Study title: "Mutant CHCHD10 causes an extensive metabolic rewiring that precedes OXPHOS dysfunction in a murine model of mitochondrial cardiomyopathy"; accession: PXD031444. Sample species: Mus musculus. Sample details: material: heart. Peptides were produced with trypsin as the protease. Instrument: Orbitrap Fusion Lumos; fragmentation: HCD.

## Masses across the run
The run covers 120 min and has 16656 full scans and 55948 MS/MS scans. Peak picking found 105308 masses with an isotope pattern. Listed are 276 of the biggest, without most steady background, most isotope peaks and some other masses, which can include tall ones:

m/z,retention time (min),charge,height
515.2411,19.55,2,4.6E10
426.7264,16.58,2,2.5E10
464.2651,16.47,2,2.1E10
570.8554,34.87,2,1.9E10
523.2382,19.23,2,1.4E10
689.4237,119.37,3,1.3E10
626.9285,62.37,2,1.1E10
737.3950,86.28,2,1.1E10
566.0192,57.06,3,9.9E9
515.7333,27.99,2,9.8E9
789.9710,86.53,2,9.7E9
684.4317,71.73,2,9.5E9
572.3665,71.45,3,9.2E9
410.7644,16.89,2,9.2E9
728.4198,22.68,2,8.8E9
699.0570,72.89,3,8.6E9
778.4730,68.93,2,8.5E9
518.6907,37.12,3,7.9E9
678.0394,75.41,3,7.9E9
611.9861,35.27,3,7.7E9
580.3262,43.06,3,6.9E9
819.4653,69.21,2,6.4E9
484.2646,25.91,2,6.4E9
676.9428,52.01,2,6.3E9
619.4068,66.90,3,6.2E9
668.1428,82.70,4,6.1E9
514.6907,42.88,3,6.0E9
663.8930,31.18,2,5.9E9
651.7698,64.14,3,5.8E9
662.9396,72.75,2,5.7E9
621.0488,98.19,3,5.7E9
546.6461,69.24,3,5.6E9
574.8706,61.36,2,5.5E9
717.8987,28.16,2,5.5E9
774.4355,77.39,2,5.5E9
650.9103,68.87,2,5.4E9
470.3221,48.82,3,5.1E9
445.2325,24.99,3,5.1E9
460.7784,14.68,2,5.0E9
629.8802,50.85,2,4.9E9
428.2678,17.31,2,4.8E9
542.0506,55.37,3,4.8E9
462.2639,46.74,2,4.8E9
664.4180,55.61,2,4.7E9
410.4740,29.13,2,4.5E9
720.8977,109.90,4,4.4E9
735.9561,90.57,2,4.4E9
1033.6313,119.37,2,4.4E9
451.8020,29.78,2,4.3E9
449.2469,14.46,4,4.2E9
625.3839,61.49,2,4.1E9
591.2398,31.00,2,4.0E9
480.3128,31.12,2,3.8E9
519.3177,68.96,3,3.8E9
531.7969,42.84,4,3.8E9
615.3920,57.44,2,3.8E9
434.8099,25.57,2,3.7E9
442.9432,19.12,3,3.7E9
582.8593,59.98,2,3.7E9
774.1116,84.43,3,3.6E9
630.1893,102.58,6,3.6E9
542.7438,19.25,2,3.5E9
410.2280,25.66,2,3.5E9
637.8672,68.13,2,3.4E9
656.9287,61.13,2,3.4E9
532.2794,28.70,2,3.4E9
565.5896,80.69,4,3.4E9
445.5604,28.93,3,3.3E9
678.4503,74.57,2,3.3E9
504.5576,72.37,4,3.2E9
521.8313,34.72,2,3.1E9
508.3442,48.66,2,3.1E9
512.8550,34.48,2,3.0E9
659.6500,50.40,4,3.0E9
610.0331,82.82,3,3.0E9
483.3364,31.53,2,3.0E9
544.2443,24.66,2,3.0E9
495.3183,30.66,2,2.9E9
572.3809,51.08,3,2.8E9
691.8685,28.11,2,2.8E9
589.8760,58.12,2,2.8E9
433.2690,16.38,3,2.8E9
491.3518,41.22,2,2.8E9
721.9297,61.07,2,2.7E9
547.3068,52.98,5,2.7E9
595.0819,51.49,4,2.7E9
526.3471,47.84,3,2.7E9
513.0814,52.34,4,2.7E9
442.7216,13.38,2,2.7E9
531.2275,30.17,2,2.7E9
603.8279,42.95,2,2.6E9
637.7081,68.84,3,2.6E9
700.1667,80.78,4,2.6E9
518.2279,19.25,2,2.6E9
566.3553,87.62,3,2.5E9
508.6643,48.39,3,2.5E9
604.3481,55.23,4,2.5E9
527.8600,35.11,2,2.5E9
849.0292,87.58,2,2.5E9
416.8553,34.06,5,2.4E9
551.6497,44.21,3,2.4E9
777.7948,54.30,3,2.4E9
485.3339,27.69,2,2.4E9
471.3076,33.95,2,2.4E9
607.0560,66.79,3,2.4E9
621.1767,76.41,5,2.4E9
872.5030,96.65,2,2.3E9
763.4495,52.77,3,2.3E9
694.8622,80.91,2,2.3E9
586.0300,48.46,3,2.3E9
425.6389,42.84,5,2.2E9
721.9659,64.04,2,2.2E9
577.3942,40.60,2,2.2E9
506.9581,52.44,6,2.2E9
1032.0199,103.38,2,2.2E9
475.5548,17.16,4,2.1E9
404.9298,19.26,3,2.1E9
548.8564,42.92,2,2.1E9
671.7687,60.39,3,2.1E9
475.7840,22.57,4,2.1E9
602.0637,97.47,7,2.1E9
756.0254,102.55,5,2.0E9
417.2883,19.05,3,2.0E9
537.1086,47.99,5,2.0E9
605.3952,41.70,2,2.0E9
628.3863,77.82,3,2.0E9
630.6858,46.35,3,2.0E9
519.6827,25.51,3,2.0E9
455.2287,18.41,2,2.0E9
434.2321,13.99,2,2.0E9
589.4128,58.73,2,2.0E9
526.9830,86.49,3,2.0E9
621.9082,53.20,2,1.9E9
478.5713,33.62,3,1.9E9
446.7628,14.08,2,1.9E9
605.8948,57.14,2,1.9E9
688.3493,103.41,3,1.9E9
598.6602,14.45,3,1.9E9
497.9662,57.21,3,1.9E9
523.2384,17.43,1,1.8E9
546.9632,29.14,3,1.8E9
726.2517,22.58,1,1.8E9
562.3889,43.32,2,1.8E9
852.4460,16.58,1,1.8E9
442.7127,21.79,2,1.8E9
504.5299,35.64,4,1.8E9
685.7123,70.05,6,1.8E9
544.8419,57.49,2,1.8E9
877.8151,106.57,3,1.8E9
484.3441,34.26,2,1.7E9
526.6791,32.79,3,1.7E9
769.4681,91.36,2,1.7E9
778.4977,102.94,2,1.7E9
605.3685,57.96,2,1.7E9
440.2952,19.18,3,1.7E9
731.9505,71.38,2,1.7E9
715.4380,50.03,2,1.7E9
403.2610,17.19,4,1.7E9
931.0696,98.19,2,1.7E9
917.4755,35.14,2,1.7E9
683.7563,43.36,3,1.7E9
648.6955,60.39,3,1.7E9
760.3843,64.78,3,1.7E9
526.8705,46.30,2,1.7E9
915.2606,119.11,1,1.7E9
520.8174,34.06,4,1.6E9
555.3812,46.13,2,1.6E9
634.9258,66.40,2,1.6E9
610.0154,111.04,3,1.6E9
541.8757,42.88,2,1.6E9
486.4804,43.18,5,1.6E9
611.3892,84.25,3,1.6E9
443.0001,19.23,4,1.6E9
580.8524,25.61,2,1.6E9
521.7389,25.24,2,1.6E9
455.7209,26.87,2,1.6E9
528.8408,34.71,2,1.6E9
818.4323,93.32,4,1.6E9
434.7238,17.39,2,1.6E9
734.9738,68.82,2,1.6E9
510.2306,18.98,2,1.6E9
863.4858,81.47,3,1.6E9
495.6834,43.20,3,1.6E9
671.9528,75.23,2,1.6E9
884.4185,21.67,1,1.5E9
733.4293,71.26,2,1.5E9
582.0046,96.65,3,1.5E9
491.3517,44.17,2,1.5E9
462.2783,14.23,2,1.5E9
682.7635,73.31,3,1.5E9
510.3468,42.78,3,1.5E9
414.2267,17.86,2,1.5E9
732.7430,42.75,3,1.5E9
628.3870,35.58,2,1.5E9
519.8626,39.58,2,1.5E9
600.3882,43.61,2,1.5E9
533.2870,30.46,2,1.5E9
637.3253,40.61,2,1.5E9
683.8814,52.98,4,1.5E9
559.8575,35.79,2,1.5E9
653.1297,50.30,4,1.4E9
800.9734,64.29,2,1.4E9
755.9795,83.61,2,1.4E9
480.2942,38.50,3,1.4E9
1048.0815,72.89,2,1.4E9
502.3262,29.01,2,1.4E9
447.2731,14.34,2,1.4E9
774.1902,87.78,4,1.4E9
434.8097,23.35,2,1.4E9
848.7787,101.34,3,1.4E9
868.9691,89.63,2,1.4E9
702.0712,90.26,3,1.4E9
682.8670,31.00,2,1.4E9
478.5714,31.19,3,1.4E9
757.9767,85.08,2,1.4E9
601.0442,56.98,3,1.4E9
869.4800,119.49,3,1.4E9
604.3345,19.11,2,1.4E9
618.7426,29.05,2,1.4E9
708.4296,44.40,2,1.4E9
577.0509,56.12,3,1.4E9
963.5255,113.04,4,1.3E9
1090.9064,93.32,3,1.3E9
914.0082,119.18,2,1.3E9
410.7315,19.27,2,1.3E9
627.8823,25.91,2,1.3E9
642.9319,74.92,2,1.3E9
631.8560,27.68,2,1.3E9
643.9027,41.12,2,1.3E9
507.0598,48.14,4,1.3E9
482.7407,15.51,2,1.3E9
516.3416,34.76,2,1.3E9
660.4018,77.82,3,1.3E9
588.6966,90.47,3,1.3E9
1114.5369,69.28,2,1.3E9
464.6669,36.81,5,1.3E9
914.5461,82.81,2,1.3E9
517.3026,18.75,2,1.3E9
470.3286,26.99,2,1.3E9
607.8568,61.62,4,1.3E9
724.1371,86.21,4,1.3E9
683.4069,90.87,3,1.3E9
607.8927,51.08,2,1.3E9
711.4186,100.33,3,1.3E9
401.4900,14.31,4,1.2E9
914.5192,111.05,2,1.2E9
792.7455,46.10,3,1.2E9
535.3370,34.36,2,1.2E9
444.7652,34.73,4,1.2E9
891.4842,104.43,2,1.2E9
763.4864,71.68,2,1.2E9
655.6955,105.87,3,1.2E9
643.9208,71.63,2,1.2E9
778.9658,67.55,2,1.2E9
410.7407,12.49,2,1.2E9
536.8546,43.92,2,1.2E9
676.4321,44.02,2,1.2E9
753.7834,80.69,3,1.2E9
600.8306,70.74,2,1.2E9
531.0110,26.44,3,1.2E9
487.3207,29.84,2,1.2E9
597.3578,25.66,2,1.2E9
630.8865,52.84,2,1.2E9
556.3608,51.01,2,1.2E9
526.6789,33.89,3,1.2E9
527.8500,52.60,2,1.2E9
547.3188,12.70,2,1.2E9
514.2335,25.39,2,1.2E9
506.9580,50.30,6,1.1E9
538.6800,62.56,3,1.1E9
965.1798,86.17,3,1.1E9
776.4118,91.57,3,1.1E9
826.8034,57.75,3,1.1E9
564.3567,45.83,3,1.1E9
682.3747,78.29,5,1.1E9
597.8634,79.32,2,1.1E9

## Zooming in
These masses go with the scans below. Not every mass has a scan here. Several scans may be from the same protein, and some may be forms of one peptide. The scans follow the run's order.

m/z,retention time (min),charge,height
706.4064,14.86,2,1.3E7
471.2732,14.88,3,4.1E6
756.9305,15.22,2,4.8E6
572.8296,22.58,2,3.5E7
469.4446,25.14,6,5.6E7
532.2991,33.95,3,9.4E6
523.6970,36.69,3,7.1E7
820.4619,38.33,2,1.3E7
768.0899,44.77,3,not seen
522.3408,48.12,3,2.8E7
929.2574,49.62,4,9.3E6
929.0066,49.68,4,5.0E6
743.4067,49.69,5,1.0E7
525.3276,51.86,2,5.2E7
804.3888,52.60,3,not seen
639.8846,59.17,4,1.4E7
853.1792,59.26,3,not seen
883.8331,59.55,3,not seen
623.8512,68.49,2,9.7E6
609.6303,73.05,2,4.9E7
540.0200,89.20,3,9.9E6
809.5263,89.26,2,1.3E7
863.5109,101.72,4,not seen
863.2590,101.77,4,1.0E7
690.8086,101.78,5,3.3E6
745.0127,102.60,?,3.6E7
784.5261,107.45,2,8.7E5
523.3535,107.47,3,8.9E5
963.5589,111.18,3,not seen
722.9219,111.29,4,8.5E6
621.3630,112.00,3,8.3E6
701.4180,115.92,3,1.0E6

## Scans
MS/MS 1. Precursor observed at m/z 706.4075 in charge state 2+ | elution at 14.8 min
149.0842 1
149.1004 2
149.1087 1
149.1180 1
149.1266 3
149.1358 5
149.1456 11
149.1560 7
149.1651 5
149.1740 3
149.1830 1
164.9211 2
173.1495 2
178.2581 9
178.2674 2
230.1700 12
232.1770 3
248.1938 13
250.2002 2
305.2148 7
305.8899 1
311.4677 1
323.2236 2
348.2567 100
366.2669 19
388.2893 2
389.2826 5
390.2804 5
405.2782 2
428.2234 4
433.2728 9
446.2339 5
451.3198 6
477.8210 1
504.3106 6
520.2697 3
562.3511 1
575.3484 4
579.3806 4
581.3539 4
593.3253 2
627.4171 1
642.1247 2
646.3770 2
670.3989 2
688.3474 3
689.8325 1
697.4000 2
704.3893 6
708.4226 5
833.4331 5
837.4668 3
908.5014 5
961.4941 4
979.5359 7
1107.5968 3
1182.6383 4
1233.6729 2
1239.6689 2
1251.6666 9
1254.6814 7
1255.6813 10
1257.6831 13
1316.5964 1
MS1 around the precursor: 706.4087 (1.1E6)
Fragment ions: 451.32 y1, 579.38 y2, 708.42 y3, 837.47 y4, 908.50 y5, 979.54 y6, 433.27 b1, 504.31 b2, 575.35 b3, 704.39 b4, 833.43 b5, 961.49 b6, 562.35 y2-NH3, 405.28 a1, 697.40 prec-H2O(2+), 305.21 tag ion
First choice: (tmtpro)-QAAEEQK(tmtpro) (99%)
From: Cytochrome c oxidase assembly protein COX14 (Cox14, Q8BH51)

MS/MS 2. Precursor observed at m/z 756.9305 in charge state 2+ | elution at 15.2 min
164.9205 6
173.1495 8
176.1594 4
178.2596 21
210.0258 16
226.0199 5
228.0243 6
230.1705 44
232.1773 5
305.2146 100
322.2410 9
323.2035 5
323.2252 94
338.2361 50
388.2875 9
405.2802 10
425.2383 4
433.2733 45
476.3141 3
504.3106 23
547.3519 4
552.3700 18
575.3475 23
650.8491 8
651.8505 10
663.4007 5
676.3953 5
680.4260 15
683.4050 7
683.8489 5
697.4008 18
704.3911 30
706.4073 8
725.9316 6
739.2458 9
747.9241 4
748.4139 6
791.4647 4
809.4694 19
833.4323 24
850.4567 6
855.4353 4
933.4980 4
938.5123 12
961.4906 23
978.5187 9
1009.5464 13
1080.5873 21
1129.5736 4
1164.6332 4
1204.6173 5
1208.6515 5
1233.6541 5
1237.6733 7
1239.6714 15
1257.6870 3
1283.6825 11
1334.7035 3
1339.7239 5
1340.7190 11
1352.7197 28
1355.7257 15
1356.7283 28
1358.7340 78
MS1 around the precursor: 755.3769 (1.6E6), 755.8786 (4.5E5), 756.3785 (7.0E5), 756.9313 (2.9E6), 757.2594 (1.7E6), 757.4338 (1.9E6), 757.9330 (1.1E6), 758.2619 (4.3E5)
Compared with scan 1, this peptide measures about 101.05 Da heavier. Recurring here: scan 1's b1, b2, b3, b4, b5 and b6. Moved by the same mass: that scan's y1 to 552.37 (y2 here), y2 to 680.43 (y3 here), y3 to 809.47 (y4 here), y4 to 938.51 (y5 here), y5 to 1009.55 (y6 here).
Fragment ions: 552.37 y2, 680.43 y3, 809.47 y4, 938.51 y5, 1009.55 y6, 1080.59 y7, 433.27 b1, 504.31 b2, 575.35 b3, 704.39 b4, 833.43 b5, 961.49 b6, 697.40 b7(2+), 663.40 y3-NH3, 791.46 y4-H2O, 405.28 a1, 476.31 a2, 547.35 a3, 676.40 a4, 933.50 a6, 747.92 prec-H2O(2+), 748.41 prec-NH3(2+), 305.21 tag ion
First choice: (tmtpro)-QAAEEQK(tmtpro)T (99%)
From: Cytochrome c oxidase assembly protein COX14 (Cox14, Q8BH51)

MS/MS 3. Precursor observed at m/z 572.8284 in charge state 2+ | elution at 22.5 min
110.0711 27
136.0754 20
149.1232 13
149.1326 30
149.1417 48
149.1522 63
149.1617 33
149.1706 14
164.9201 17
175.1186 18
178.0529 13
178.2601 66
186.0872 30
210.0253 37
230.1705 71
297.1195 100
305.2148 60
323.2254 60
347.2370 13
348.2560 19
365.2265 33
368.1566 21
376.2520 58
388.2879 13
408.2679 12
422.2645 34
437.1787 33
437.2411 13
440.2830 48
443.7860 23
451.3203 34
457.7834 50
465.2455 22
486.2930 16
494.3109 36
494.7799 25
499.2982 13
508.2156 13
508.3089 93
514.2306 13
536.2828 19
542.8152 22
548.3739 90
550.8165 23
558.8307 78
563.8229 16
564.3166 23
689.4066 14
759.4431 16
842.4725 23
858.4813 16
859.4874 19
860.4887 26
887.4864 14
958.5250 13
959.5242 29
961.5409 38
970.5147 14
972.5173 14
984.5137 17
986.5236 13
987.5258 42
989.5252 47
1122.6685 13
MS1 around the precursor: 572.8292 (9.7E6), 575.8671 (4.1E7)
Fragment ions: -
First choice: none found

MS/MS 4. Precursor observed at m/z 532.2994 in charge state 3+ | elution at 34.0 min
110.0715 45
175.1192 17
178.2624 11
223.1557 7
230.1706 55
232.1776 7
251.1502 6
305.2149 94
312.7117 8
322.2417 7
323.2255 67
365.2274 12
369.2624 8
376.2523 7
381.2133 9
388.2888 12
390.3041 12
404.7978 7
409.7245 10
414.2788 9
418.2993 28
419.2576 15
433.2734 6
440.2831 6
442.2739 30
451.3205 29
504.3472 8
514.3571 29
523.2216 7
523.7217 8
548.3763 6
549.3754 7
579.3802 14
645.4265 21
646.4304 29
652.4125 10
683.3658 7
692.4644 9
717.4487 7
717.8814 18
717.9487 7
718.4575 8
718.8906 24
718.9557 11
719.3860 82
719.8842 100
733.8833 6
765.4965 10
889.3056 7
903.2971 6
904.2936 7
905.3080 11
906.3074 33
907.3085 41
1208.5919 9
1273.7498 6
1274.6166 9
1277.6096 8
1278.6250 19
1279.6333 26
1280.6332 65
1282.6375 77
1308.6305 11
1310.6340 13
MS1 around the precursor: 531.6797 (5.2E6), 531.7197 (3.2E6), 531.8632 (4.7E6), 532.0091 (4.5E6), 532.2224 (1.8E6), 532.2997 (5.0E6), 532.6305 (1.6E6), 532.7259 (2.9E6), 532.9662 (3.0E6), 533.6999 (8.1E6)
Fragment ions: -
First choice: no peptide assigned

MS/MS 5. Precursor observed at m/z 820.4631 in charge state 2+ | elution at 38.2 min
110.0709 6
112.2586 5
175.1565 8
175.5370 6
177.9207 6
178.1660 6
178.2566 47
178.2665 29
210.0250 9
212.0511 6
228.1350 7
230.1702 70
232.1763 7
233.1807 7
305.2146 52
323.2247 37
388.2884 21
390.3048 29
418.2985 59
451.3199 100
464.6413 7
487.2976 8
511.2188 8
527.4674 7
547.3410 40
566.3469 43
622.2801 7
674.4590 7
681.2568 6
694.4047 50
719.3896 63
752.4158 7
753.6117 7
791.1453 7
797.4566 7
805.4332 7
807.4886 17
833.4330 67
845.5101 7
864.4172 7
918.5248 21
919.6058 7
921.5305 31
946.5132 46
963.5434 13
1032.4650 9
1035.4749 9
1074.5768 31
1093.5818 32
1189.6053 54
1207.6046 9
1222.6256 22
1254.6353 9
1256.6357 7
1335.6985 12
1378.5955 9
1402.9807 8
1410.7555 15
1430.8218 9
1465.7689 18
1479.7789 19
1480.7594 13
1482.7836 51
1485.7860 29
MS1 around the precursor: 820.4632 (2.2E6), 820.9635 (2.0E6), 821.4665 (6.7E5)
Fragment ions: 451.32 y1, 566.35 y2, 694.40 y3, 807.49 y4, 921.53 y5, 1093.58 y7, 1222.63 y8, 418.30 b1, 547.34 b2, 719.39 b4, 833.43 b5, 946.51 b6, 1074.58 b7, 1189.61 b8, 390.30 a1, 805.43 a5, 918.52 a6, 228.14 int(NI), 305.21 tag ion
First choice: (tmtpro)-LEGDNIQDK(tmtpro) (99%)
From: Staphylococcal nuclease domain-containing protein 1 (Snd1, Q78PY7)

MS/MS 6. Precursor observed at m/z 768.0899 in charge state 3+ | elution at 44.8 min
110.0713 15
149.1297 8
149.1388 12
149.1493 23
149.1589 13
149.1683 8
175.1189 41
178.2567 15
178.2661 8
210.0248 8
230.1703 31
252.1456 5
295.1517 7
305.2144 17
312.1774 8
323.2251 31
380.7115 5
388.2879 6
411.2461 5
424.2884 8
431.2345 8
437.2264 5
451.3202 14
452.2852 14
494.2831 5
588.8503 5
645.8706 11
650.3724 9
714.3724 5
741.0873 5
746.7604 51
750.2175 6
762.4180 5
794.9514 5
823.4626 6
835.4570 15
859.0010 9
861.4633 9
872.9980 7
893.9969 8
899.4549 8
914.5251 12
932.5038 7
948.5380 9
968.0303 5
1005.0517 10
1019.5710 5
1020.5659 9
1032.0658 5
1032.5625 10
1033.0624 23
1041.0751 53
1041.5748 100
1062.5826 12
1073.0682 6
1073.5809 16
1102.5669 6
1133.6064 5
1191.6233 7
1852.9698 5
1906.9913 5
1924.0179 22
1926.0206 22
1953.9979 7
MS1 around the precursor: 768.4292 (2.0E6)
Fragment ions: 175.12 y1, 312.18 y2, 411.25 y3, 714.37 y6, 899.45 y8, 452.29 b1, 588.85 b4(2+), 645.87 b5(2+), 794.95 b8(2+), 823.46 b9(2+), 873.00 b10(2+), 295.15 y2-NH3, 494.28 y4-CH4SO, 650.37 y6-CH4SO, 948.54 y9-CH4SO, 1062.58 y10-CH4SO, 1191.62 y11-CH4SO, 835.46 y12-H2O(2+), 424.29 a1, 746.76 prec-CH4SO(3+), 762.42 prec-NH3(3+), 110.07 imm H, 305.21 tag ion
First choice: (tmtpro)-FYK(tmtpro)ENLGQGVM(ox)VHR (99%)
From: Epoxide hydrolase 1 (Ephx1, Q9D379)

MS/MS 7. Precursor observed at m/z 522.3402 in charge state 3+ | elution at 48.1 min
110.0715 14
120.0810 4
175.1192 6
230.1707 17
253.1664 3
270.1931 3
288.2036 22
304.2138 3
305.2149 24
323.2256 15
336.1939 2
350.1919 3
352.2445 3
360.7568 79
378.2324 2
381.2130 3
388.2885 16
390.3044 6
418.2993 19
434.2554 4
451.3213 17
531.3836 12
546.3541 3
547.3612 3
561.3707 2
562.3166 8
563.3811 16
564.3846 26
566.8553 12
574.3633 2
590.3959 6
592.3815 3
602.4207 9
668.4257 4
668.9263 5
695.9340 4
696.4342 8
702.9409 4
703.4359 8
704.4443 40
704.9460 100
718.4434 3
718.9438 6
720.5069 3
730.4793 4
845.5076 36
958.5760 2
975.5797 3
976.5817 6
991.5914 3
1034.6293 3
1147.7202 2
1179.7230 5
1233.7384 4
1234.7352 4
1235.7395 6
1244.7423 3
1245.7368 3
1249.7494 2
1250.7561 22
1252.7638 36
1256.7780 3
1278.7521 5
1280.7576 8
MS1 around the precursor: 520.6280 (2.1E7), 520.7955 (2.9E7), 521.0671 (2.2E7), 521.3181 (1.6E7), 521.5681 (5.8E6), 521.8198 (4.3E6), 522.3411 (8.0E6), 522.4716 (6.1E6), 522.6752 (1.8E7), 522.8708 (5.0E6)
Fragment ions: 451.32 y1, 304.21 y2(2+), 720.51 y3, 360.76 y3(2+), 1034.63 y6, 1147.72 y7, 574.36 y7(2+), 418.30 b1, 531.38 b2, 602.42 b3, 730.48 b4, 845.51 b5, 590.40 y2-NH3, 352.24 y3-NH3(2+), 390.30 a1, 305.21 tag ion
First choice: (tmtpro)-LLAQDIRK(tmtpro) (99%)
From: Epoxide hydrolase 1 (Ephx1, Q9D379)

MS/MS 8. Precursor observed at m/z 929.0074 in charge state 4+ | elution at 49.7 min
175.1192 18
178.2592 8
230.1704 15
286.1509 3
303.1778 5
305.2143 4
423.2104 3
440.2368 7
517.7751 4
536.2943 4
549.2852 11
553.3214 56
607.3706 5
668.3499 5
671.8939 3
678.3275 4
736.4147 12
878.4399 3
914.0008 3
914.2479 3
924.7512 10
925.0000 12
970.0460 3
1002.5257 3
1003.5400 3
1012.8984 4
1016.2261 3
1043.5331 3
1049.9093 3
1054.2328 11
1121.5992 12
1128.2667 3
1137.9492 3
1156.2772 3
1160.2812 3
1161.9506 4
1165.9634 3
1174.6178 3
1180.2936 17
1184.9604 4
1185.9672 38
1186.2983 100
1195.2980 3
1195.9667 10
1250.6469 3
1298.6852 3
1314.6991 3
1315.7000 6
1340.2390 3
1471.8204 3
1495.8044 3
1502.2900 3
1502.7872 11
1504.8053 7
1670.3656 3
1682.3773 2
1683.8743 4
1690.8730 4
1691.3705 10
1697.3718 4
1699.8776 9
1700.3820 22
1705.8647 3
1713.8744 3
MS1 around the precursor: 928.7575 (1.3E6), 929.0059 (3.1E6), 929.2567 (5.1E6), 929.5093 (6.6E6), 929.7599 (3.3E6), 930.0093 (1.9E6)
Fragment ions: 175.12 y1, 303.18 y2, 440.24 y3, 553.32 y4, 668.35 y5, 607.37 y7(2+), 671.89 y8(2+), 1471.82 y9, 736.41 y9(2+), 1340.24 y17(2+), 549.29 b2, 678.33 b3, 878.44 b5, 517.78 b6(2+), 970.05 b11(2+), 1121.60 b14(2+), 1250.65 b16(2+), 1054.23 b19(3+), 1180.29 b22(3+), 286.15 y2-NH3, 423.21 y3-NH3, 536.29 y4-NH3, 924.75 prec-NH3(4+), 305.21 tag ion, 925.00 prec-NH3(4+) iso1
First choice: (tmtpro)-EDESIRPFK(tmtpro)VETSDEEIK(tmtpro)DLHQR (99%)
From: Epoxide hydrolase 1 (Ephx1, Q9D379)

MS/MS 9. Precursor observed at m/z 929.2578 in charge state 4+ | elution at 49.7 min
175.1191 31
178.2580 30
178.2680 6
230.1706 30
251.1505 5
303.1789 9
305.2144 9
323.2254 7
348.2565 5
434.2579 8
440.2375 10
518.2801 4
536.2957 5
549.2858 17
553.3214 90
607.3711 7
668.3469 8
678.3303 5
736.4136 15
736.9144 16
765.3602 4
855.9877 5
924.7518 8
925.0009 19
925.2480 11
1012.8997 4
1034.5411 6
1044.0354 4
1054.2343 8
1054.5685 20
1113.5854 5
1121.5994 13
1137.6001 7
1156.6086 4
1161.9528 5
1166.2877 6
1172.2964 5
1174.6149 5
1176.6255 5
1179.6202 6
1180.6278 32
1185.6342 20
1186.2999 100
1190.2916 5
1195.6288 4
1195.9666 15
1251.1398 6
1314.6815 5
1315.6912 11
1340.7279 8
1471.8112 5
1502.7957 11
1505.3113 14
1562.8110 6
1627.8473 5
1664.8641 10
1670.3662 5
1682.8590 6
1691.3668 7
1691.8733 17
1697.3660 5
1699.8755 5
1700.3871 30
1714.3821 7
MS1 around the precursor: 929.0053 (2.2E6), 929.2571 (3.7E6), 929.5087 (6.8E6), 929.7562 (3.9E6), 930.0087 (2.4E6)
Fragment ions: 175.12 y1, 303.18 y2, 440.24 y3, 553.32 y4, 668.35 y5, 607.37 y7(2+), 1471.81 y9, 736.41 y9(2+), 434.26 b1, 549.29 b2, 678.33 b3, 765.36 b4, 1034.54 b6, 855.99 b9(2+), 1121.60 b14(2+), 1054.23 b19(3+), 536.30 y4-NH3, 1113.59 b7-H2O, 924.75 prec-NH3(4+), 305.21 tag ion, 736.91 y9(2+) iso1, 925.00 prec-NH3(4+) iso1, 925.25 prec-NH3(4+) iso2, 1054.57 b19(3+) iso1
First choice: (tmtpro)-EDESIRPFK(tmtpro)VETSDEEIK(tmtpro)DLHQR selected as M+1 (99%)
From: Epoxide hydrolase 1 (Ephx1, Q9D379)

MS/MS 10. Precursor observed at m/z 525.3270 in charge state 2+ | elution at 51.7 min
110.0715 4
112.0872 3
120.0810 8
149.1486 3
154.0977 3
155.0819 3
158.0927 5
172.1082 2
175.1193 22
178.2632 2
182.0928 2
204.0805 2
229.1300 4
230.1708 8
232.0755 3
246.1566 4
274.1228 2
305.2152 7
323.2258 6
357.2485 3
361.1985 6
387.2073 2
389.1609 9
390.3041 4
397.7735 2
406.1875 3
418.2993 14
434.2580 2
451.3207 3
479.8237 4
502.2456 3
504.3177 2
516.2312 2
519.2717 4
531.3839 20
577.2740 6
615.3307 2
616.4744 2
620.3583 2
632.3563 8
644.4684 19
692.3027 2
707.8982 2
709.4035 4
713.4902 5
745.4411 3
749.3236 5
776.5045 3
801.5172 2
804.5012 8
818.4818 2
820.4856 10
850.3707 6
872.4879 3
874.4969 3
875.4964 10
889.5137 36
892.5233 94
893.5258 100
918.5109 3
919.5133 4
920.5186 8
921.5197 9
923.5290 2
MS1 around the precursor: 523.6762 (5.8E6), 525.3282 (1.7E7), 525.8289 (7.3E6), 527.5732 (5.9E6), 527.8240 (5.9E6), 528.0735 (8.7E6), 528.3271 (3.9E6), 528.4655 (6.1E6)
Fragment ions: 175.12 y1, 246.16 y2, 519.27 y5, 632.36 y6, 418.30 b1, 531.38 b2, 804.50 b5, 158.09 y1-NH3, 229.13 y2-NH3, 502.25 y5-NH3, 615.33 y6-NH3, 390.30 a1, 776.50 a5, 112.09 imm R-NH3, 305.22 tag ion
First choice: (tmtpro)-LLAAMAR (30%)
From: Oxysterol-binding protein-related protein 1 (Osbpl1a, Q91XL9), if the peptide is right

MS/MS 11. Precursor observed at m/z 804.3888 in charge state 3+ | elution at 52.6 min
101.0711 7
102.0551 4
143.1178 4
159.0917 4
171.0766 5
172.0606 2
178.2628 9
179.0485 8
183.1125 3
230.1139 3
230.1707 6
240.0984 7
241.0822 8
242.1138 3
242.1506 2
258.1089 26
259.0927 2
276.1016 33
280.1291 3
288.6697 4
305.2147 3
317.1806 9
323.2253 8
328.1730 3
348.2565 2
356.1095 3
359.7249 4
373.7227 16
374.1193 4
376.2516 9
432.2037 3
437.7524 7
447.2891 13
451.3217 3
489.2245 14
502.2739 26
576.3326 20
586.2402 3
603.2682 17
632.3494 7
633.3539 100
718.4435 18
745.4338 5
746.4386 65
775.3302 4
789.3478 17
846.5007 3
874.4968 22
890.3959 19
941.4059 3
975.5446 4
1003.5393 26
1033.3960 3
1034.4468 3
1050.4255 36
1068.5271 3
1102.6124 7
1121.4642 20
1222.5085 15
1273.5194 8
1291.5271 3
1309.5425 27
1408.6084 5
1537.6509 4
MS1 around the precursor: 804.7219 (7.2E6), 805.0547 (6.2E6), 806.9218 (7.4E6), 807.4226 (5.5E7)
Fragment ions: 179.05 y1, 276.10 y2, 432.20 y3, 489.22 y4, 603.27 y5, 789.35 y6, 890.40 y7, 1050.43 y8, 1121.46 y9, 1222.51 y10, 1309.54 y11, 1408.61 y12, 1537.65 y13, 376.25 b1, 447.29 b2, 576.33 b3, 633.35 b4, 746.44 b5, 874.50 b6, 1003.54 b7, 1102.61 b8, 1068.53 b17(2+), 586.24 y5-NH3, 1033.40 y8-NH3, 1291.53 y11-H2O, 348.26 a1, 718.44 a5, 846.50 a6, 975.54 a7, 230.11 int(QE-CO), 240.10 int(QE-H2O), 242.15 int(IQ), 258.11 int(QE), 328.17 int(NGR), 101.07 imm Q, 102.06 imm E, 159.09 imm W, 305.21 tag ion
First choice: (tmtpro)-AAEGIQEVSTAC(cam)TWNGRPC(cam) (99%)
From: Alpha-1-syntrophin (Snta1, Q61234)

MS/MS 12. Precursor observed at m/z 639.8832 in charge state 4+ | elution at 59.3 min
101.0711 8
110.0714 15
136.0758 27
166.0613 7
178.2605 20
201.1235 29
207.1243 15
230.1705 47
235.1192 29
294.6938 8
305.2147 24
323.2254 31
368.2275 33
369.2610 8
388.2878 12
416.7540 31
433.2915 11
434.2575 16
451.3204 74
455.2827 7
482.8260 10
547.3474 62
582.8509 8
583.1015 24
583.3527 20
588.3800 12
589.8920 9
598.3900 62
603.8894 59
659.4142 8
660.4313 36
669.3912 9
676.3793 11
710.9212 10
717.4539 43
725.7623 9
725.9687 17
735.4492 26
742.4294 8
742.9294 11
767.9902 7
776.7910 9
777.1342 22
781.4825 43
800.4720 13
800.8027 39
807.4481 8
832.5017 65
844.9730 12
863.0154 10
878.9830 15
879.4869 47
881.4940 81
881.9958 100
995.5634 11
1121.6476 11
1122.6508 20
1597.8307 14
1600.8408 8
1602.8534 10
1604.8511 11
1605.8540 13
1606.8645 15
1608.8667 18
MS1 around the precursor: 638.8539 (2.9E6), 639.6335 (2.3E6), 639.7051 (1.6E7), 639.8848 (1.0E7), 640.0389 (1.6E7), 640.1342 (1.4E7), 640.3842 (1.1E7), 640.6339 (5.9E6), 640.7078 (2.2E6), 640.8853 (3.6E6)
Fragment ions: 451.32 y1, 598.39 y2, 735.45 y3, 368.23 y3(2+), 832.50 y4, 416.75 y4(2+), 995.56 y5, 369.26 b1(2+), 433.29 b2(2+), 482.83 b3(2+), 547.35 b4(2+), 603.89 b5(2+), 660.43 b6(2+), 717.45 b7(2+), 781.48 b8(2+), 863.02 b9(2+), 207.12 int(PH-CO), 235.12 int(PH), 101.07 imm Q, 110.07 imm H, 136.08 imm Y, 305.21 tag ion
First choice: (tmtpro)-K(tmtpro)QVEILNQYPHFK(tmtpro) (99%)
From: Epoxide hydrolase 1 (Ephx1, Q9D379)

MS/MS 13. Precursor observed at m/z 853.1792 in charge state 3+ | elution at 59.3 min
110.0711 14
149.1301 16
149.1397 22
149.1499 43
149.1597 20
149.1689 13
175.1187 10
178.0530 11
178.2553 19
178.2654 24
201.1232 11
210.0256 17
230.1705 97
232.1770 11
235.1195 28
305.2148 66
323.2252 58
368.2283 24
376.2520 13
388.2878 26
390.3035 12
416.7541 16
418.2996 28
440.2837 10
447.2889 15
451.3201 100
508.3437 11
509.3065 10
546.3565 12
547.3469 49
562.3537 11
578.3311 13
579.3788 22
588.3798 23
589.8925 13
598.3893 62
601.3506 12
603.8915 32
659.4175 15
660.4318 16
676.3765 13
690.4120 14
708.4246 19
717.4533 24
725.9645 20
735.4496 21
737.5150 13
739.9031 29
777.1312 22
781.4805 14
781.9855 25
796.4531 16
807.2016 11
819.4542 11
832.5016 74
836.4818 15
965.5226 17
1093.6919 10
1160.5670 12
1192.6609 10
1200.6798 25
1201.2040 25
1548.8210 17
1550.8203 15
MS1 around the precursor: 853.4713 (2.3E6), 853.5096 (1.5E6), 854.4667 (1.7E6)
Fragment ions: 451.32 y1, 598.39 y2, 735.45 y3, 368.23 y3(2+), 832.50 y4, 416.75 y4(2+), 737.52 b1, 1093.69 b4, 547.35 b4(2+), 603.89 b5(2+), 660.43 b6(2+), 717.45 b7(2+), 781.48 b8(2+), 110.07 imm H, 305.21 tag ion, 781.99 b8(2+) iso1
First choice: (tmtpro)-K(tmtpro)QVEILNQYPHFK(tmtpro) selected as M+1 (99%)
From: Epoxide hydrolase 1 (Ephx1, Q9D379)

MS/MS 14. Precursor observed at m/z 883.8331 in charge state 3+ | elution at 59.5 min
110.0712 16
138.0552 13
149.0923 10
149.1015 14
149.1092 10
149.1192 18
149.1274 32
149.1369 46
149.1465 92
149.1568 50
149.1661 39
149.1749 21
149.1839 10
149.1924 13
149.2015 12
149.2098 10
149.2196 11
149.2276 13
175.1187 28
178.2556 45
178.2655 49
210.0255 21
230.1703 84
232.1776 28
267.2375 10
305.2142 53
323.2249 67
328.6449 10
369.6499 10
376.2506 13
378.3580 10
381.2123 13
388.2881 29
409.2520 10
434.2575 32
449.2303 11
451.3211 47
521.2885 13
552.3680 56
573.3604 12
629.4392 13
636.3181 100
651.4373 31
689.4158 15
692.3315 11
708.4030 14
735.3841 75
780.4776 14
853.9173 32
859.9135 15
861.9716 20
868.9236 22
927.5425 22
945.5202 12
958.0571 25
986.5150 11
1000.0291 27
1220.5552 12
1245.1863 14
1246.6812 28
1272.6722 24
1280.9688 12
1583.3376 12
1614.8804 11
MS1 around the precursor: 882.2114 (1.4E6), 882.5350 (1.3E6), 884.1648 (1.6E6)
Fragment ions: 451.32 y1, 552.37 y2, 651.44 y3, 780.48 y4, 927.54 y5, 1272.67 y8, 958.06 y11(2+), 434.26 b1, 521.29 b2, 636.32 b3, 735.38 b4, 945.52 b6, 689.42 b7(2+), 861.97 b10(2+), 1000.03 b12(2+), 305.21 tag ion
First choice: (tmtpro)-ESDVPLK(tmtpro)SEEFEVTK(tmtpro) (99%)
From: Myeloid-derived growth factor (Mydgf, Q9CPT4)

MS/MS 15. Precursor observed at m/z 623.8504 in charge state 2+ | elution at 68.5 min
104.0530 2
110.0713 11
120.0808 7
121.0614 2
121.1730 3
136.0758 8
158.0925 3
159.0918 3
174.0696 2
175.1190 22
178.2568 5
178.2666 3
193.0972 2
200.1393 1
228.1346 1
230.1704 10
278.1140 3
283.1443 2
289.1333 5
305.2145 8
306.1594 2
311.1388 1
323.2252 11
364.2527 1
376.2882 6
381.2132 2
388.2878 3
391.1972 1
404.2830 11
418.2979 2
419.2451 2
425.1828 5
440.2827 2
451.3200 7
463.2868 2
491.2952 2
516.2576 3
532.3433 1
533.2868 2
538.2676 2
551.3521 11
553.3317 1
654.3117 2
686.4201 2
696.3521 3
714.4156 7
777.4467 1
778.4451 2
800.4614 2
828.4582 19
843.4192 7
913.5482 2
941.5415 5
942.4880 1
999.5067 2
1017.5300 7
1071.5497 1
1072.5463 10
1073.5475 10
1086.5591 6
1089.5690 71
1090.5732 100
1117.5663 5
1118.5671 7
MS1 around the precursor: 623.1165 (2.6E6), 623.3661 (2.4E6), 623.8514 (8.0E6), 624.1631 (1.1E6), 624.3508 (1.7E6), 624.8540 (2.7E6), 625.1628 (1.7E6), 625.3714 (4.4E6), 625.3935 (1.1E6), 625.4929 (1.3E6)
Fragment ions: 175.12 y1, 306.16 y2, 419.25 y3, 533.29 y4, 696.35 y5, 843.42 y6, 404.28 b1, 551.35 b2, 714.42 b3, 828.46 b4, 941.54 b5, 158.09 y1-NH3, 289.13 y2-NH3, 516.26 y4-NH3, 376.29 a1, 686.42 a3, 800.46 a4, 913.55 a5, 391.20 int(YNI), 425.18 int(FYN), 538.27 int(FYNI), 104.05 imm M, 120.08 imm F, 136.08 imm Y, 305.21 tag ion
First choice: (tmtpro)-VFYNIMR (99%)
From: Epoxide hydrolase 1 (Ephx1, Q9D379)

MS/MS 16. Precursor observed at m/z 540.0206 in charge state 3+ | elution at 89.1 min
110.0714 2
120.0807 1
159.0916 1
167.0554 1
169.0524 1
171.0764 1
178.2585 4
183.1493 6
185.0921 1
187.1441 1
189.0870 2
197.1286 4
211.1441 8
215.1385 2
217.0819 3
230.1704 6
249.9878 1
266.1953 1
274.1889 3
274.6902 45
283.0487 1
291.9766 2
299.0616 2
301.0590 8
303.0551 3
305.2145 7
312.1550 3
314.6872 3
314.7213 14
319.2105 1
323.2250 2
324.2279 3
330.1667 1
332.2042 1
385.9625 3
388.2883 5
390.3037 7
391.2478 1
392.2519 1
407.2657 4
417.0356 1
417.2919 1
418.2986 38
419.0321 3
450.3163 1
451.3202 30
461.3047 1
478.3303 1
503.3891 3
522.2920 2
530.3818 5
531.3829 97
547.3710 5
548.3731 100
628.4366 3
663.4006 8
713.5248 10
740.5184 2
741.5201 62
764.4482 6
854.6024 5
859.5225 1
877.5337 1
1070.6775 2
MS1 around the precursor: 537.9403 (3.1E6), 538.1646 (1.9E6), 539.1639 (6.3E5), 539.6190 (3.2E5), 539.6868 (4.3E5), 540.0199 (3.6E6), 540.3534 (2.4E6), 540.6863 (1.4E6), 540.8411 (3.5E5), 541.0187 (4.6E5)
Fragment ions: 451.32 y1, 548.37 y2, 274.69 y2(2+), 663.40 y3, 332.20 y3(2+), 764.45 y4, 877.53 y5, 418.30 b1, 531.38 b2, 628.44 b3, 741.52 b4, 854.60 b5, 1070.68 b7, 859.52 y5-H2O, 390.30 a1, 503.39 a2, 713.52 a4, 183.15 int(IP-CO), 187.14 int(LT-CO), 189.09 int(TD-CO), 197.13 int(LT-H2O), 211.14 int(IP), 215.14 int(LT), 217.08 int(TD), 312.16 int(LTD-H2O), 324.23 int(IPL), 330.17 int(LTD), 305.21 tag ion
First choice: (tmtpro)-IIPLLTDPK(tmtpro) (99%)
From: Epoxide hydrolase 1 (Ephx1, Q9D379)

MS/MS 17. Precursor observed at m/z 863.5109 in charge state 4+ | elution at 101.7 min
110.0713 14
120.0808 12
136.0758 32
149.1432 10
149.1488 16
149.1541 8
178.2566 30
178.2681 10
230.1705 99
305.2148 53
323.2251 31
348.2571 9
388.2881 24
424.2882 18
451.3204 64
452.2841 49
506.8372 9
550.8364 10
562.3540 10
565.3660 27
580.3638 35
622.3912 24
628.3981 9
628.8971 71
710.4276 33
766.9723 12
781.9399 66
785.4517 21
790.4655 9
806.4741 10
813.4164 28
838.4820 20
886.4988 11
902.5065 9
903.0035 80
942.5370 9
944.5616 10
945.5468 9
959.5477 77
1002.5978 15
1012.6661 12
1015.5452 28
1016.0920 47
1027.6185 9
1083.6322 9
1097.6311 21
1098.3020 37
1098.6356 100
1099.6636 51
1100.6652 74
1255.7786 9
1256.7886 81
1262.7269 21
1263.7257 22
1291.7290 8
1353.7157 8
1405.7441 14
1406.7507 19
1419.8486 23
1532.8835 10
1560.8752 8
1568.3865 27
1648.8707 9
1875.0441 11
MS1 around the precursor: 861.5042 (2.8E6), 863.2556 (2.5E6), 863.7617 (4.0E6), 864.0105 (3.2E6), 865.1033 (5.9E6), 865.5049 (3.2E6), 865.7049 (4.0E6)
Fragment ions: 451.32 y1, 580.36 y2, 1012.67 y3, 506.84 y3(2+), 1256.79 y5, 628.90 y5(2+), 1419.85 y6, 710.43 y6(2+), 766.97 y7(2+), 452.28 b1, 565.37 b2, 622.39 b3, 785.45 b4, 886.50 b5, 1015.55 b6, 781.94 b8(2+), 838.48 b9(2+), 903.00 b10(2+), 959.55 b11(2+), 1016.09 b12(2+), 562.35 y2-H2O, 424.29 a1, 790.47 int(EK(tmtpro)DL), 806.47 int(PFK(tmtpro)E), 120.08 imm F, 136.08 imm Y, 305.21 tag ion
First choice: (tmtpro)-FLGYTEK(tmtpro)DLELLYPFK(tmtpro)EK(tmtpro) selected as M+1 (99%)
From: Epoxide hydrolase 1 (Ephx1, Q9D379)

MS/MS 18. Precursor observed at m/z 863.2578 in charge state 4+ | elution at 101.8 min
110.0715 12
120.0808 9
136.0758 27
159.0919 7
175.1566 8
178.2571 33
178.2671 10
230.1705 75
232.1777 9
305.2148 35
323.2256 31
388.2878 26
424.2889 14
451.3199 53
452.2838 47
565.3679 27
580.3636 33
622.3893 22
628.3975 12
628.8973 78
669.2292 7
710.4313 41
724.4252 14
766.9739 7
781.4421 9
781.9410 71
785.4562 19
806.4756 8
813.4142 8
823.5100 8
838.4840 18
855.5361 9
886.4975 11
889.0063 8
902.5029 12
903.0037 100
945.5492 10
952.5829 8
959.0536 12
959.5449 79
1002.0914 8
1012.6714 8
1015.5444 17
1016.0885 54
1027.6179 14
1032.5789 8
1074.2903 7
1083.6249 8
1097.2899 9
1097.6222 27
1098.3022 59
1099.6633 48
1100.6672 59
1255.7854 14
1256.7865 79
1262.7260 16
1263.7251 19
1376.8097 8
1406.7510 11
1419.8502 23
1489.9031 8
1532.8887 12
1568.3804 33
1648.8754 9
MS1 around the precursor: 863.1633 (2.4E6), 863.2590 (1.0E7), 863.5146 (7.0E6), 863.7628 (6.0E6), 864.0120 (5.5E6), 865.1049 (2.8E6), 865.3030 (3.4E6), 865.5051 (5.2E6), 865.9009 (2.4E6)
Fragment ions: 451.32 y1, 580.36 y2, 1012.67 y3, 1256.79 y5, 628.90 y5(2+), 1419.85 y6, 710.43 y6(2+), 766.97 y7(2+), 823.51 y8(2+), 1002.09 y11(2+), 452.28 b1, 565.37 b2, 622.39 b3, 785.46 b4, 886.50 b5, 1015.54 b6, 724.43 b7(2+), 781.94 b8(2+), 838.48 b9(2+), 903.00 b10(2+), 959.54 b11(2+), 1016.09 b12(2+), 1097.62 b13(2+), 424.29 a1, 806.48 int(PFK(tmtpro)E), 120.08 imm F, 136.08 imm Y, 305.21 tag ion
First choice: (tmtpro)-FLGYTEK(tmtpro)DLELLYPFK(tmtpro)EK(tmtpro) (99%)
From: Epoxide hydrolase 1 (Ephx1, Q9D379)

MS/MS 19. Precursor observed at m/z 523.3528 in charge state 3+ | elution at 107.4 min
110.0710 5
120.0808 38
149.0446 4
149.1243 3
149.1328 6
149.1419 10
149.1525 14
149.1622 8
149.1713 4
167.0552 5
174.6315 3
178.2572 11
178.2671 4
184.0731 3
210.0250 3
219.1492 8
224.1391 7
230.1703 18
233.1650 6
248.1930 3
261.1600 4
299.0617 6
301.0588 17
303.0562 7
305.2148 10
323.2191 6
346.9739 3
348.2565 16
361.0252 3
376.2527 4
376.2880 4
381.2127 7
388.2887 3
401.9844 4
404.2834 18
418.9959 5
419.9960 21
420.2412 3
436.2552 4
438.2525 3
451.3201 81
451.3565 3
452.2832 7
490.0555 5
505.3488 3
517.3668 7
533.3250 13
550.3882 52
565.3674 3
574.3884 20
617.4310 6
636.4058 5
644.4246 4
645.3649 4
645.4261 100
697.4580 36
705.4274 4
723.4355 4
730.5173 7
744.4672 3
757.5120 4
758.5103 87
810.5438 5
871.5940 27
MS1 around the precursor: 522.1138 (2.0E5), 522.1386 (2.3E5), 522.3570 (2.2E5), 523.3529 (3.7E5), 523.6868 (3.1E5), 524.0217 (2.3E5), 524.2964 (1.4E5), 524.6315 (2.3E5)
Fragment ions: 451.32 y1, 550.39 y2, 697.46 y3, 810.54 y4, 404.28 b1, 517.37 b2, 574.39 b3, 645.43 b4, 758.51 b5, 871.59 b6, 376.29 a1, 617.43 a4, 730.52 a5, 233.17 int(LF-CO), 261.16 int(LF), 120.08 imm F, 305.21 tag ion
First choice: (tmtpro)-VLGALLFVK(tmtpro) (99%)
From: Trafficking protein particle complex subunit 5 (Trappc5, Q9CQA1)

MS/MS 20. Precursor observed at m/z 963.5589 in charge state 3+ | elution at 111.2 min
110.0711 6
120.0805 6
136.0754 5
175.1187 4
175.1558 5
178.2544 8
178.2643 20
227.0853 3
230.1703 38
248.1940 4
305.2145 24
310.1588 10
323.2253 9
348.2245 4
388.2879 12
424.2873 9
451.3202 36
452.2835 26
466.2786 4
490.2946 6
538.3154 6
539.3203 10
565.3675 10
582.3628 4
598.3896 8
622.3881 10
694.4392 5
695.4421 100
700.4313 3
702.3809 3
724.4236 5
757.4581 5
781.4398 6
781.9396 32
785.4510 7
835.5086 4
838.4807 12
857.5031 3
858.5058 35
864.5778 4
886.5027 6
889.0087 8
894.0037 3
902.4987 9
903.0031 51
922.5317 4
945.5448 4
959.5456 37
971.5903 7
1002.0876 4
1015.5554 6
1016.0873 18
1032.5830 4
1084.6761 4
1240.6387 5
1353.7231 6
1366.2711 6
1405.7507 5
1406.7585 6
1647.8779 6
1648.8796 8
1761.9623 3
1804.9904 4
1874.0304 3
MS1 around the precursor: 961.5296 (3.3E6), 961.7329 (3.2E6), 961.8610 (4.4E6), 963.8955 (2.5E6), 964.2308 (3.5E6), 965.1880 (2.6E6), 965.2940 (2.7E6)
Against scan 18, this peptide measures about 561.35 Da lighter. The peaks in common include scan 18's b5, b7(2+), b8(2+), b9(2+), b10(2+), b11(2+), b12(2+) and y1. Shifted by that mass, divided by the ion's charge: that scan's y5 to 695.44 (y3 here), y5(2+) to 348.22 (y3(2+) here), y6 to 858.51 (y4 here).
Fragment ions: 451.32 y1, 598.39 y2, 695.44 y3, 348.22 y3(2+), 858.51 y4, 971.59 y5, 1084.68 y6, 1002.09 y11(2+), 452.28 b1, 565.37 b2, 622.39 b3, 785.45 b4, 886.50 b5, 724.42 b7(2+), 781.94 b8(2+), 838.48 b9(2+), 1804.99 b10, 903.00 b10(2+), 959.55 b11(2+), 1016.09 b12(2+), 894.00 b10-H2O(2+), 424.29 a1, 757.46 a4, 120.08 imm F, 136.08 imm Y, 305.21 tag ion
First choice: (tmtpro)-FLGYTEK(tmtpro)DLELLYPFK(tmtpro) (99%)
From: Epoxide hydrolase 1 (Ephx1, Q9D379)

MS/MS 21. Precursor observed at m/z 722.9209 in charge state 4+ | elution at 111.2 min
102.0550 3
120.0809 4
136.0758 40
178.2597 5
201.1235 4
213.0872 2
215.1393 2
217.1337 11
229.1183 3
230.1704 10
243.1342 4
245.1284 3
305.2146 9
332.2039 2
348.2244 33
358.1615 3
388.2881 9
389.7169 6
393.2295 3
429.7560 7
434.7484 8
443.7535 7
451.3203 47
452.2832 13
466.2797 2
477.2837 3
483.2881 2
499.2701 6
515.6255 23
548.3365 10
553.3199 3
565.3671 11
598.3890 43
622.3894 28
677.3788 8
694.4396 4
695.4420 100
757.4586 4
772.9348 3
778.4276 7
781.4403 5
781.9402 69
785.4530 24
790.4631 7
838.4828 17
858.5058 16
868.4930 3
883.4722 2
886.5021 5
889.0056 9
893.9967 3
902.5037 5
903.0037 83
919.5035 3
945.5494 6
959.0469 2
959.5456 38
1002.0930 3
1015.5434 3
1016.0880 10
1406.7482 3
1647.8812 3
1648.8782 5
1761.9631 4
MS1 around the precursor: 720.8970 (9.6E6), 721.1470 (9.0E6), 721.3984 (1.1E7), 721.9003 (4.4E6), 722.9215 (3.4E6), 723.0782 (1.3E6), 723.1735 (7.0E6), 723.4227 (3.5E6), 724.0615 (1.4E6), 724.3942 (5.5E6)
The same neutral mass as scan 20, in a different charge state and at about the same time. Recurring here: scan 20's b11(2+), b12(2+), y1, y2, y3, y3(2+), y4 and y11(2+).
Fragment ions: 451.32 y1, 598.39 y2, 695.44 y3, 348.22 y3(2+), 858.51 y4, 429.76 y4(2+), 1002.09 y11(2+), 452.28 b1, 565.37 b2, 622.39 b3, 785.45 b4, 886.50 b5, 1015.54 b6, 781.94 b8(2+), 838.48 b9(2+), 903.00 b10(2+), 959.55 b11(2+), 1016.09 b12(2+), 868.49 b5-H2O, 772.93 b8-H2O(2+), 894.00 b10-H2O(2+), 757.46 a4, 201.12 int(DL-CO), 215.14 int(LE-CO), 217.13 int(PF-CO), 229.12 int(DL), 243.13 int(LE), 245.13 int(PF), 358.16 int(DLE), 548.34 int(K(tmtpro)D), 677.38 int(EK(tmtpro)D), 778.43 int(TEK(tmtpro)D), 790.46 int(EK(tmtpro)DL), 102.06 imm E, 120.08 imm F, 136.08 imm Y, 305.21 tag ion
First choice: (tmtpro)-FLGYTEK(tmtpro)DLELLYPFK(tmtpro) (99%)
From: Epoxide hydrolase 1 (Ephx1, Q9D379)

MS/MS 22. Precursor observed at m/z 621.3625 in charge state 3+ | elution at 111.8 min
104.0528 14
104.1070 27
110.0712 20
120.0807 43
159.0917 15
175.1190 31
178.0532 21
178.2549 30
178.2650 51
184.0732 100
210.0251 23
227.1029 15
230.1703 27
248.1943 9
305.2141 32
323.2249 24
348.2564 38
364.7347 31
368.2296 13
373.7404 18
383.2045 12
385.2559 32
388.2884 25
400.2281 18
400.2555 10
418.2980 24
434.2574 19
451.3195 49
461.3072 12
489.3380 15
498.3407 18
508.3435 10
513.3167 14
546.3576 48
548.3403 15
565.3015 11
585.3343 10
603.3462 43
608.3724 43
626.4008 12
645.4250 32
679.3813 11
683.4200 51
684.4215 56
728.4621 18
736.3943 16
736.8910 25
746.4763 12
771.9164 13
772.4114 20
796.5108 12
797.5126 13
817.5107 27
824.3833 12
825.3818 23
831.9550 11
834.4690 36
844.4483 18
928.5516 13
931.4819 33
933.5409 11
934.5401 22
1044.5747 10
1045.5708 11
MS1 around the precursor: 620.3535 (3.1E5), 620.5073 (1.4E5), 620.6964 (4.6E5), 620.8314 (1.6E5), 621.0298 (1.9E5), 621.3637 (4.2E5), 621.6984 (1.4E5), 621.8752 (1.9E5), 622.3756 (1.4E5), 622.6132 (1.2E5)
Fragment ions: 175.12 y1, 400.23 y4, 513.32 y5, 626.40 y6, 683.42 y7, 796.51 y8, 461.31 b2, 608.37 b3, 834.47 b5, 933.54 b6, 383.20 y4-NH3, 104.05 imm M, 120.08 imm F, 305.21 tag ion, 797.51 y8 iso1, 934.54 b6 iso1
First choice: (tmtpro)-VGFPEVMLGILPGAR selected as M+2 (99%)
From: Peroxisomal bifunctional enzyme (Ehhadh, Q9DBM2)
Likely co-fragmented peptide: (tmtpro)-LAGVTALSC(cam)WLPLR, 3+, precursor 621.03. Ions: 385.26 y3, 489.34 b2, 498.34 y4, 546.36 b3, 645.43 b4, 684.42 y5, 746.48 b5, 817.51 b6, 844.45 y6, 931.48 y7, 1044.57 y8

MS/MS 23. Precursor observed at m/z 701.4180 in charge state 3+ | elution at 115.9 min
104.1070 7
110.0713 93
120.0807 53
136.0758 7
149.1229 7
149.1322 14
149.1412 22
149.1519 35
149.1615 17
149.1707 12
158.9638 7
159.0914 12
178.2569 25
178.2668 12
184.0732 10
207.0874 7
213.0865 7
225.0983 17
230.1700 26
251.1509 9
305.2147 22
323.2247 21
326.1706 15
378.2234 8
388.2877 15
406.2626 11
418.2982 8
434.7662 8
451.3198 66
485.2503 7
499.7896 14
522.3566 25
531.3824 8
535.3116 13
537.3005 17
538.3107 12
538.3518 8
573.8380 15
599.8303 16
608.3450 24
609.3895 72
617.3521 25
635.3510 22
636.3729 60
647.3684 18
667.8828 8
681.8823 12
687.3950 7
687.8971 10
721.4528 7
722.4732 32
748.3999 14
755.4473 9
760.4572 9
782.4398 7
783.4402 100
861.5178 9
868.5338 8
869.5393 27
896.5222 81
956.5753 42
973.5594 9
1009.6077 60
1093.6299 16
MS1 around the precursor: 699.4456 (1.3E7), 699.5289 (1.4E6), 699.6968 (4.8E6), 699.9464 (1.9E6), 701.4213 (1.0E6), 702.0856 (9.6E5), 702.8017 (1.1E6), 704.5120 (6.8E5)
Fragment ions: 451.32 y1, 522.36 y2, 609.39 y3, 722.47 y4, 869.54 y5, 956.58 y6, 1093.63 y7, 406.26 b1, 537.30 b2, 636.37 b3, 783.44 b4, 896.52 b5, 1009.61 b6, 573.84 b7(2+), 617.35 b8(2+), 538.31 y7-H2O(2+), 608.35 b8-H2O(2+), 681.88 b9-H2O(2+), 755.45 a4, 868.53 a5, 207.09 int(HS-H2O), 225.10 int(HS), 251.15 int(IH), 485.25 int(IHSF), 110.07 imm H, 120.08 imm F, 305.21 tag ion
First choice: (tmtpro)-TMVFIIHSFLSAK(tmtpro) (99%)
From: Alpha-1-syntrophin (Snta1, Q61234)

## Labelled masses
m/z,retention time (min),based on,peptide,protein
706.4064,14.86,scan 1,(tmtpro)-QAAEEQK(tmtpro),Cox14
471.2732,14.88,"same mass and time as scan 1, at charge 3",(tmtpro)-QAAEEQK(tmtpro),Cox14
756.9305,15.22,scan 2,(tmtpro)-QAAEEQK(tmtpro)T,Cox14
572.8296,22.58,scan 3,not assigned,-
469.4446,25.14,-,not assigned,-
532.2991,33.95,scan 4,not assigned,-
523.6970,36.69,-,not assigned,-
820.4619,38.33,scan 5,(tmtpro)-LEGDNIQDK(tmtpro),Snd1
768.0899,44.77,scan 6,(tmtpro)-FYK(tmtpro)ENLGQGVM(ox)VHR,Ephx1
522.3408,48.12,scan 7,(tmtpro)-LLAQDIRK(tmtpro),Ephx1
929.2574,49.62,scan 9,(tmtpro)-EDESIRPFK(tmtpro)VETSDEEIK(tmtpro)DLHQR selected as M+1,Ephx1
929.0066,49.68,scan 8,(tmtpro)-EDESIRPFK(tmtpro)VETSDEEIK(tmtpro)DLHQR,Ephx1
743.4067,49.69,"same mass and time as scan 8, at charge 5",(tmtpro)-EDESIRPFK(tmtpro)VETSDEEIK(tmtpro)DLHQR,Ephx1
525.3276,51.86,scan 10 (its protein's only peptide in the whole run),(tmtpro)-LLAAMAR (only a guess),"Osbpl1a, if the peptide is right (rests on one peptide)"
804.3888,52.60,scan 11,(tmtpro)-AAEGIQEVSTAC(cam)TWNGRPC(cam),Snta1
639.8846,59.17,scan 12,(tmtpro)-K(tmtpro)QVEILNQYPHFK(tmtpro),Ephx1
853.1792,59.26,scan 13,(tmtpro)-K(tmtpro)QVEILNQYPHFK(tmtpro) selected as M+1,Ephx1
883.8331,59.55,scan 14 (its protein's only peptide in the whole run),(tmtpro)-ESDVPLK(tmtpro)SEEFEVTK(tmtpro),Mydgf (rests on one peptide)
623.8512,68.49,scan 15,(tmtpro)-VFYNIMR,Ephx1
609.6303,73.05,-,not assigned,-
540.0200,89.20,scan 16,(tmtpro)-IIPLLTDPK(tmtpro),Ephx1
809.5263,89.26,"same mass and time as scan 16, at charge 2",(tmtpro)-IIPLLTDPK(tmtpro),Ephx1
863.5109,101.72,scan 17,(tmtpro)-FLGYTEK(tmtpro)DLELLYPFK(tmtpro)EK(tmtpro) selected as M+1,Ephx1
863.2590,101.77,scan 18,(tmtpro)-FLGYTEK(tmtpro)DLELLYPFK(tmtpro)EK(tmtpro),Ephx1
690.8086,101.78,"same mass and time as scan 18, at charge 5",(tmtpro)-FLGYTEK(tmtpro)DLELLYPFK(tmtpro)EK(tmtpro),Ephx1
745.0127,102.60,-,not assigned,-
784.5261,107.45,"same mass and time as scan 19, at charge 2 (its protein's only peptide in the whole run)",(tmtpro)-VLGALLFVK(tmtpro),Trappc5 (rests on one peptide)
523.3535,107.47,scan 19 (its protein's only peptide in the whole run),(tmtpro)-VLGALLFVK(tmtpro),Trappc5 (rests on one peptide)
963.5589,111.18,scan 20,(tmtpro)-FLGYTEK(tmtpro)DLELLYPFK(tmtpro),Ephx1
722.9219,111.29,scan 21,(tmtpro)-FLGYTEK(tmtpro)DLELLYPFK(tmtpro),Ephx1
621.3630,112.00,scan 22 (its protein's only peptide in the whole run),(tmtpro)-VGFPEVMLGILPGAR selected as M+2,Ehhadh (rests on one peptide)
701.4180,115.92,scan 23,(tmtpro)-TMVFIIHSFLSAK(tmtpro),Snta1

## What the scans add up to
- Scans 1 and 2: 2 peptides of Cytochrome c oxidase assembly protein COX14 (Cox14, Q8BH51). These scans cover residues 46-53 of its 57 residues.
- Scans 6, 7, 8, 9, 12, 13, 15, 16, 17, 18, 20 and 21: 8 peptides of Epoxide hydrolase 1 (Ephx1, Q9D379). These scans cover residues 44-66, 105-117, 160-168, 271-295, 373-386 and 440-447 of its 455 residues.
- Scans 11 and 23: 2 peptides of Alpha-1-syntrophin (Snta1, Q61234). These scans cover residues 401-419 and 483-495 of its 503 residues.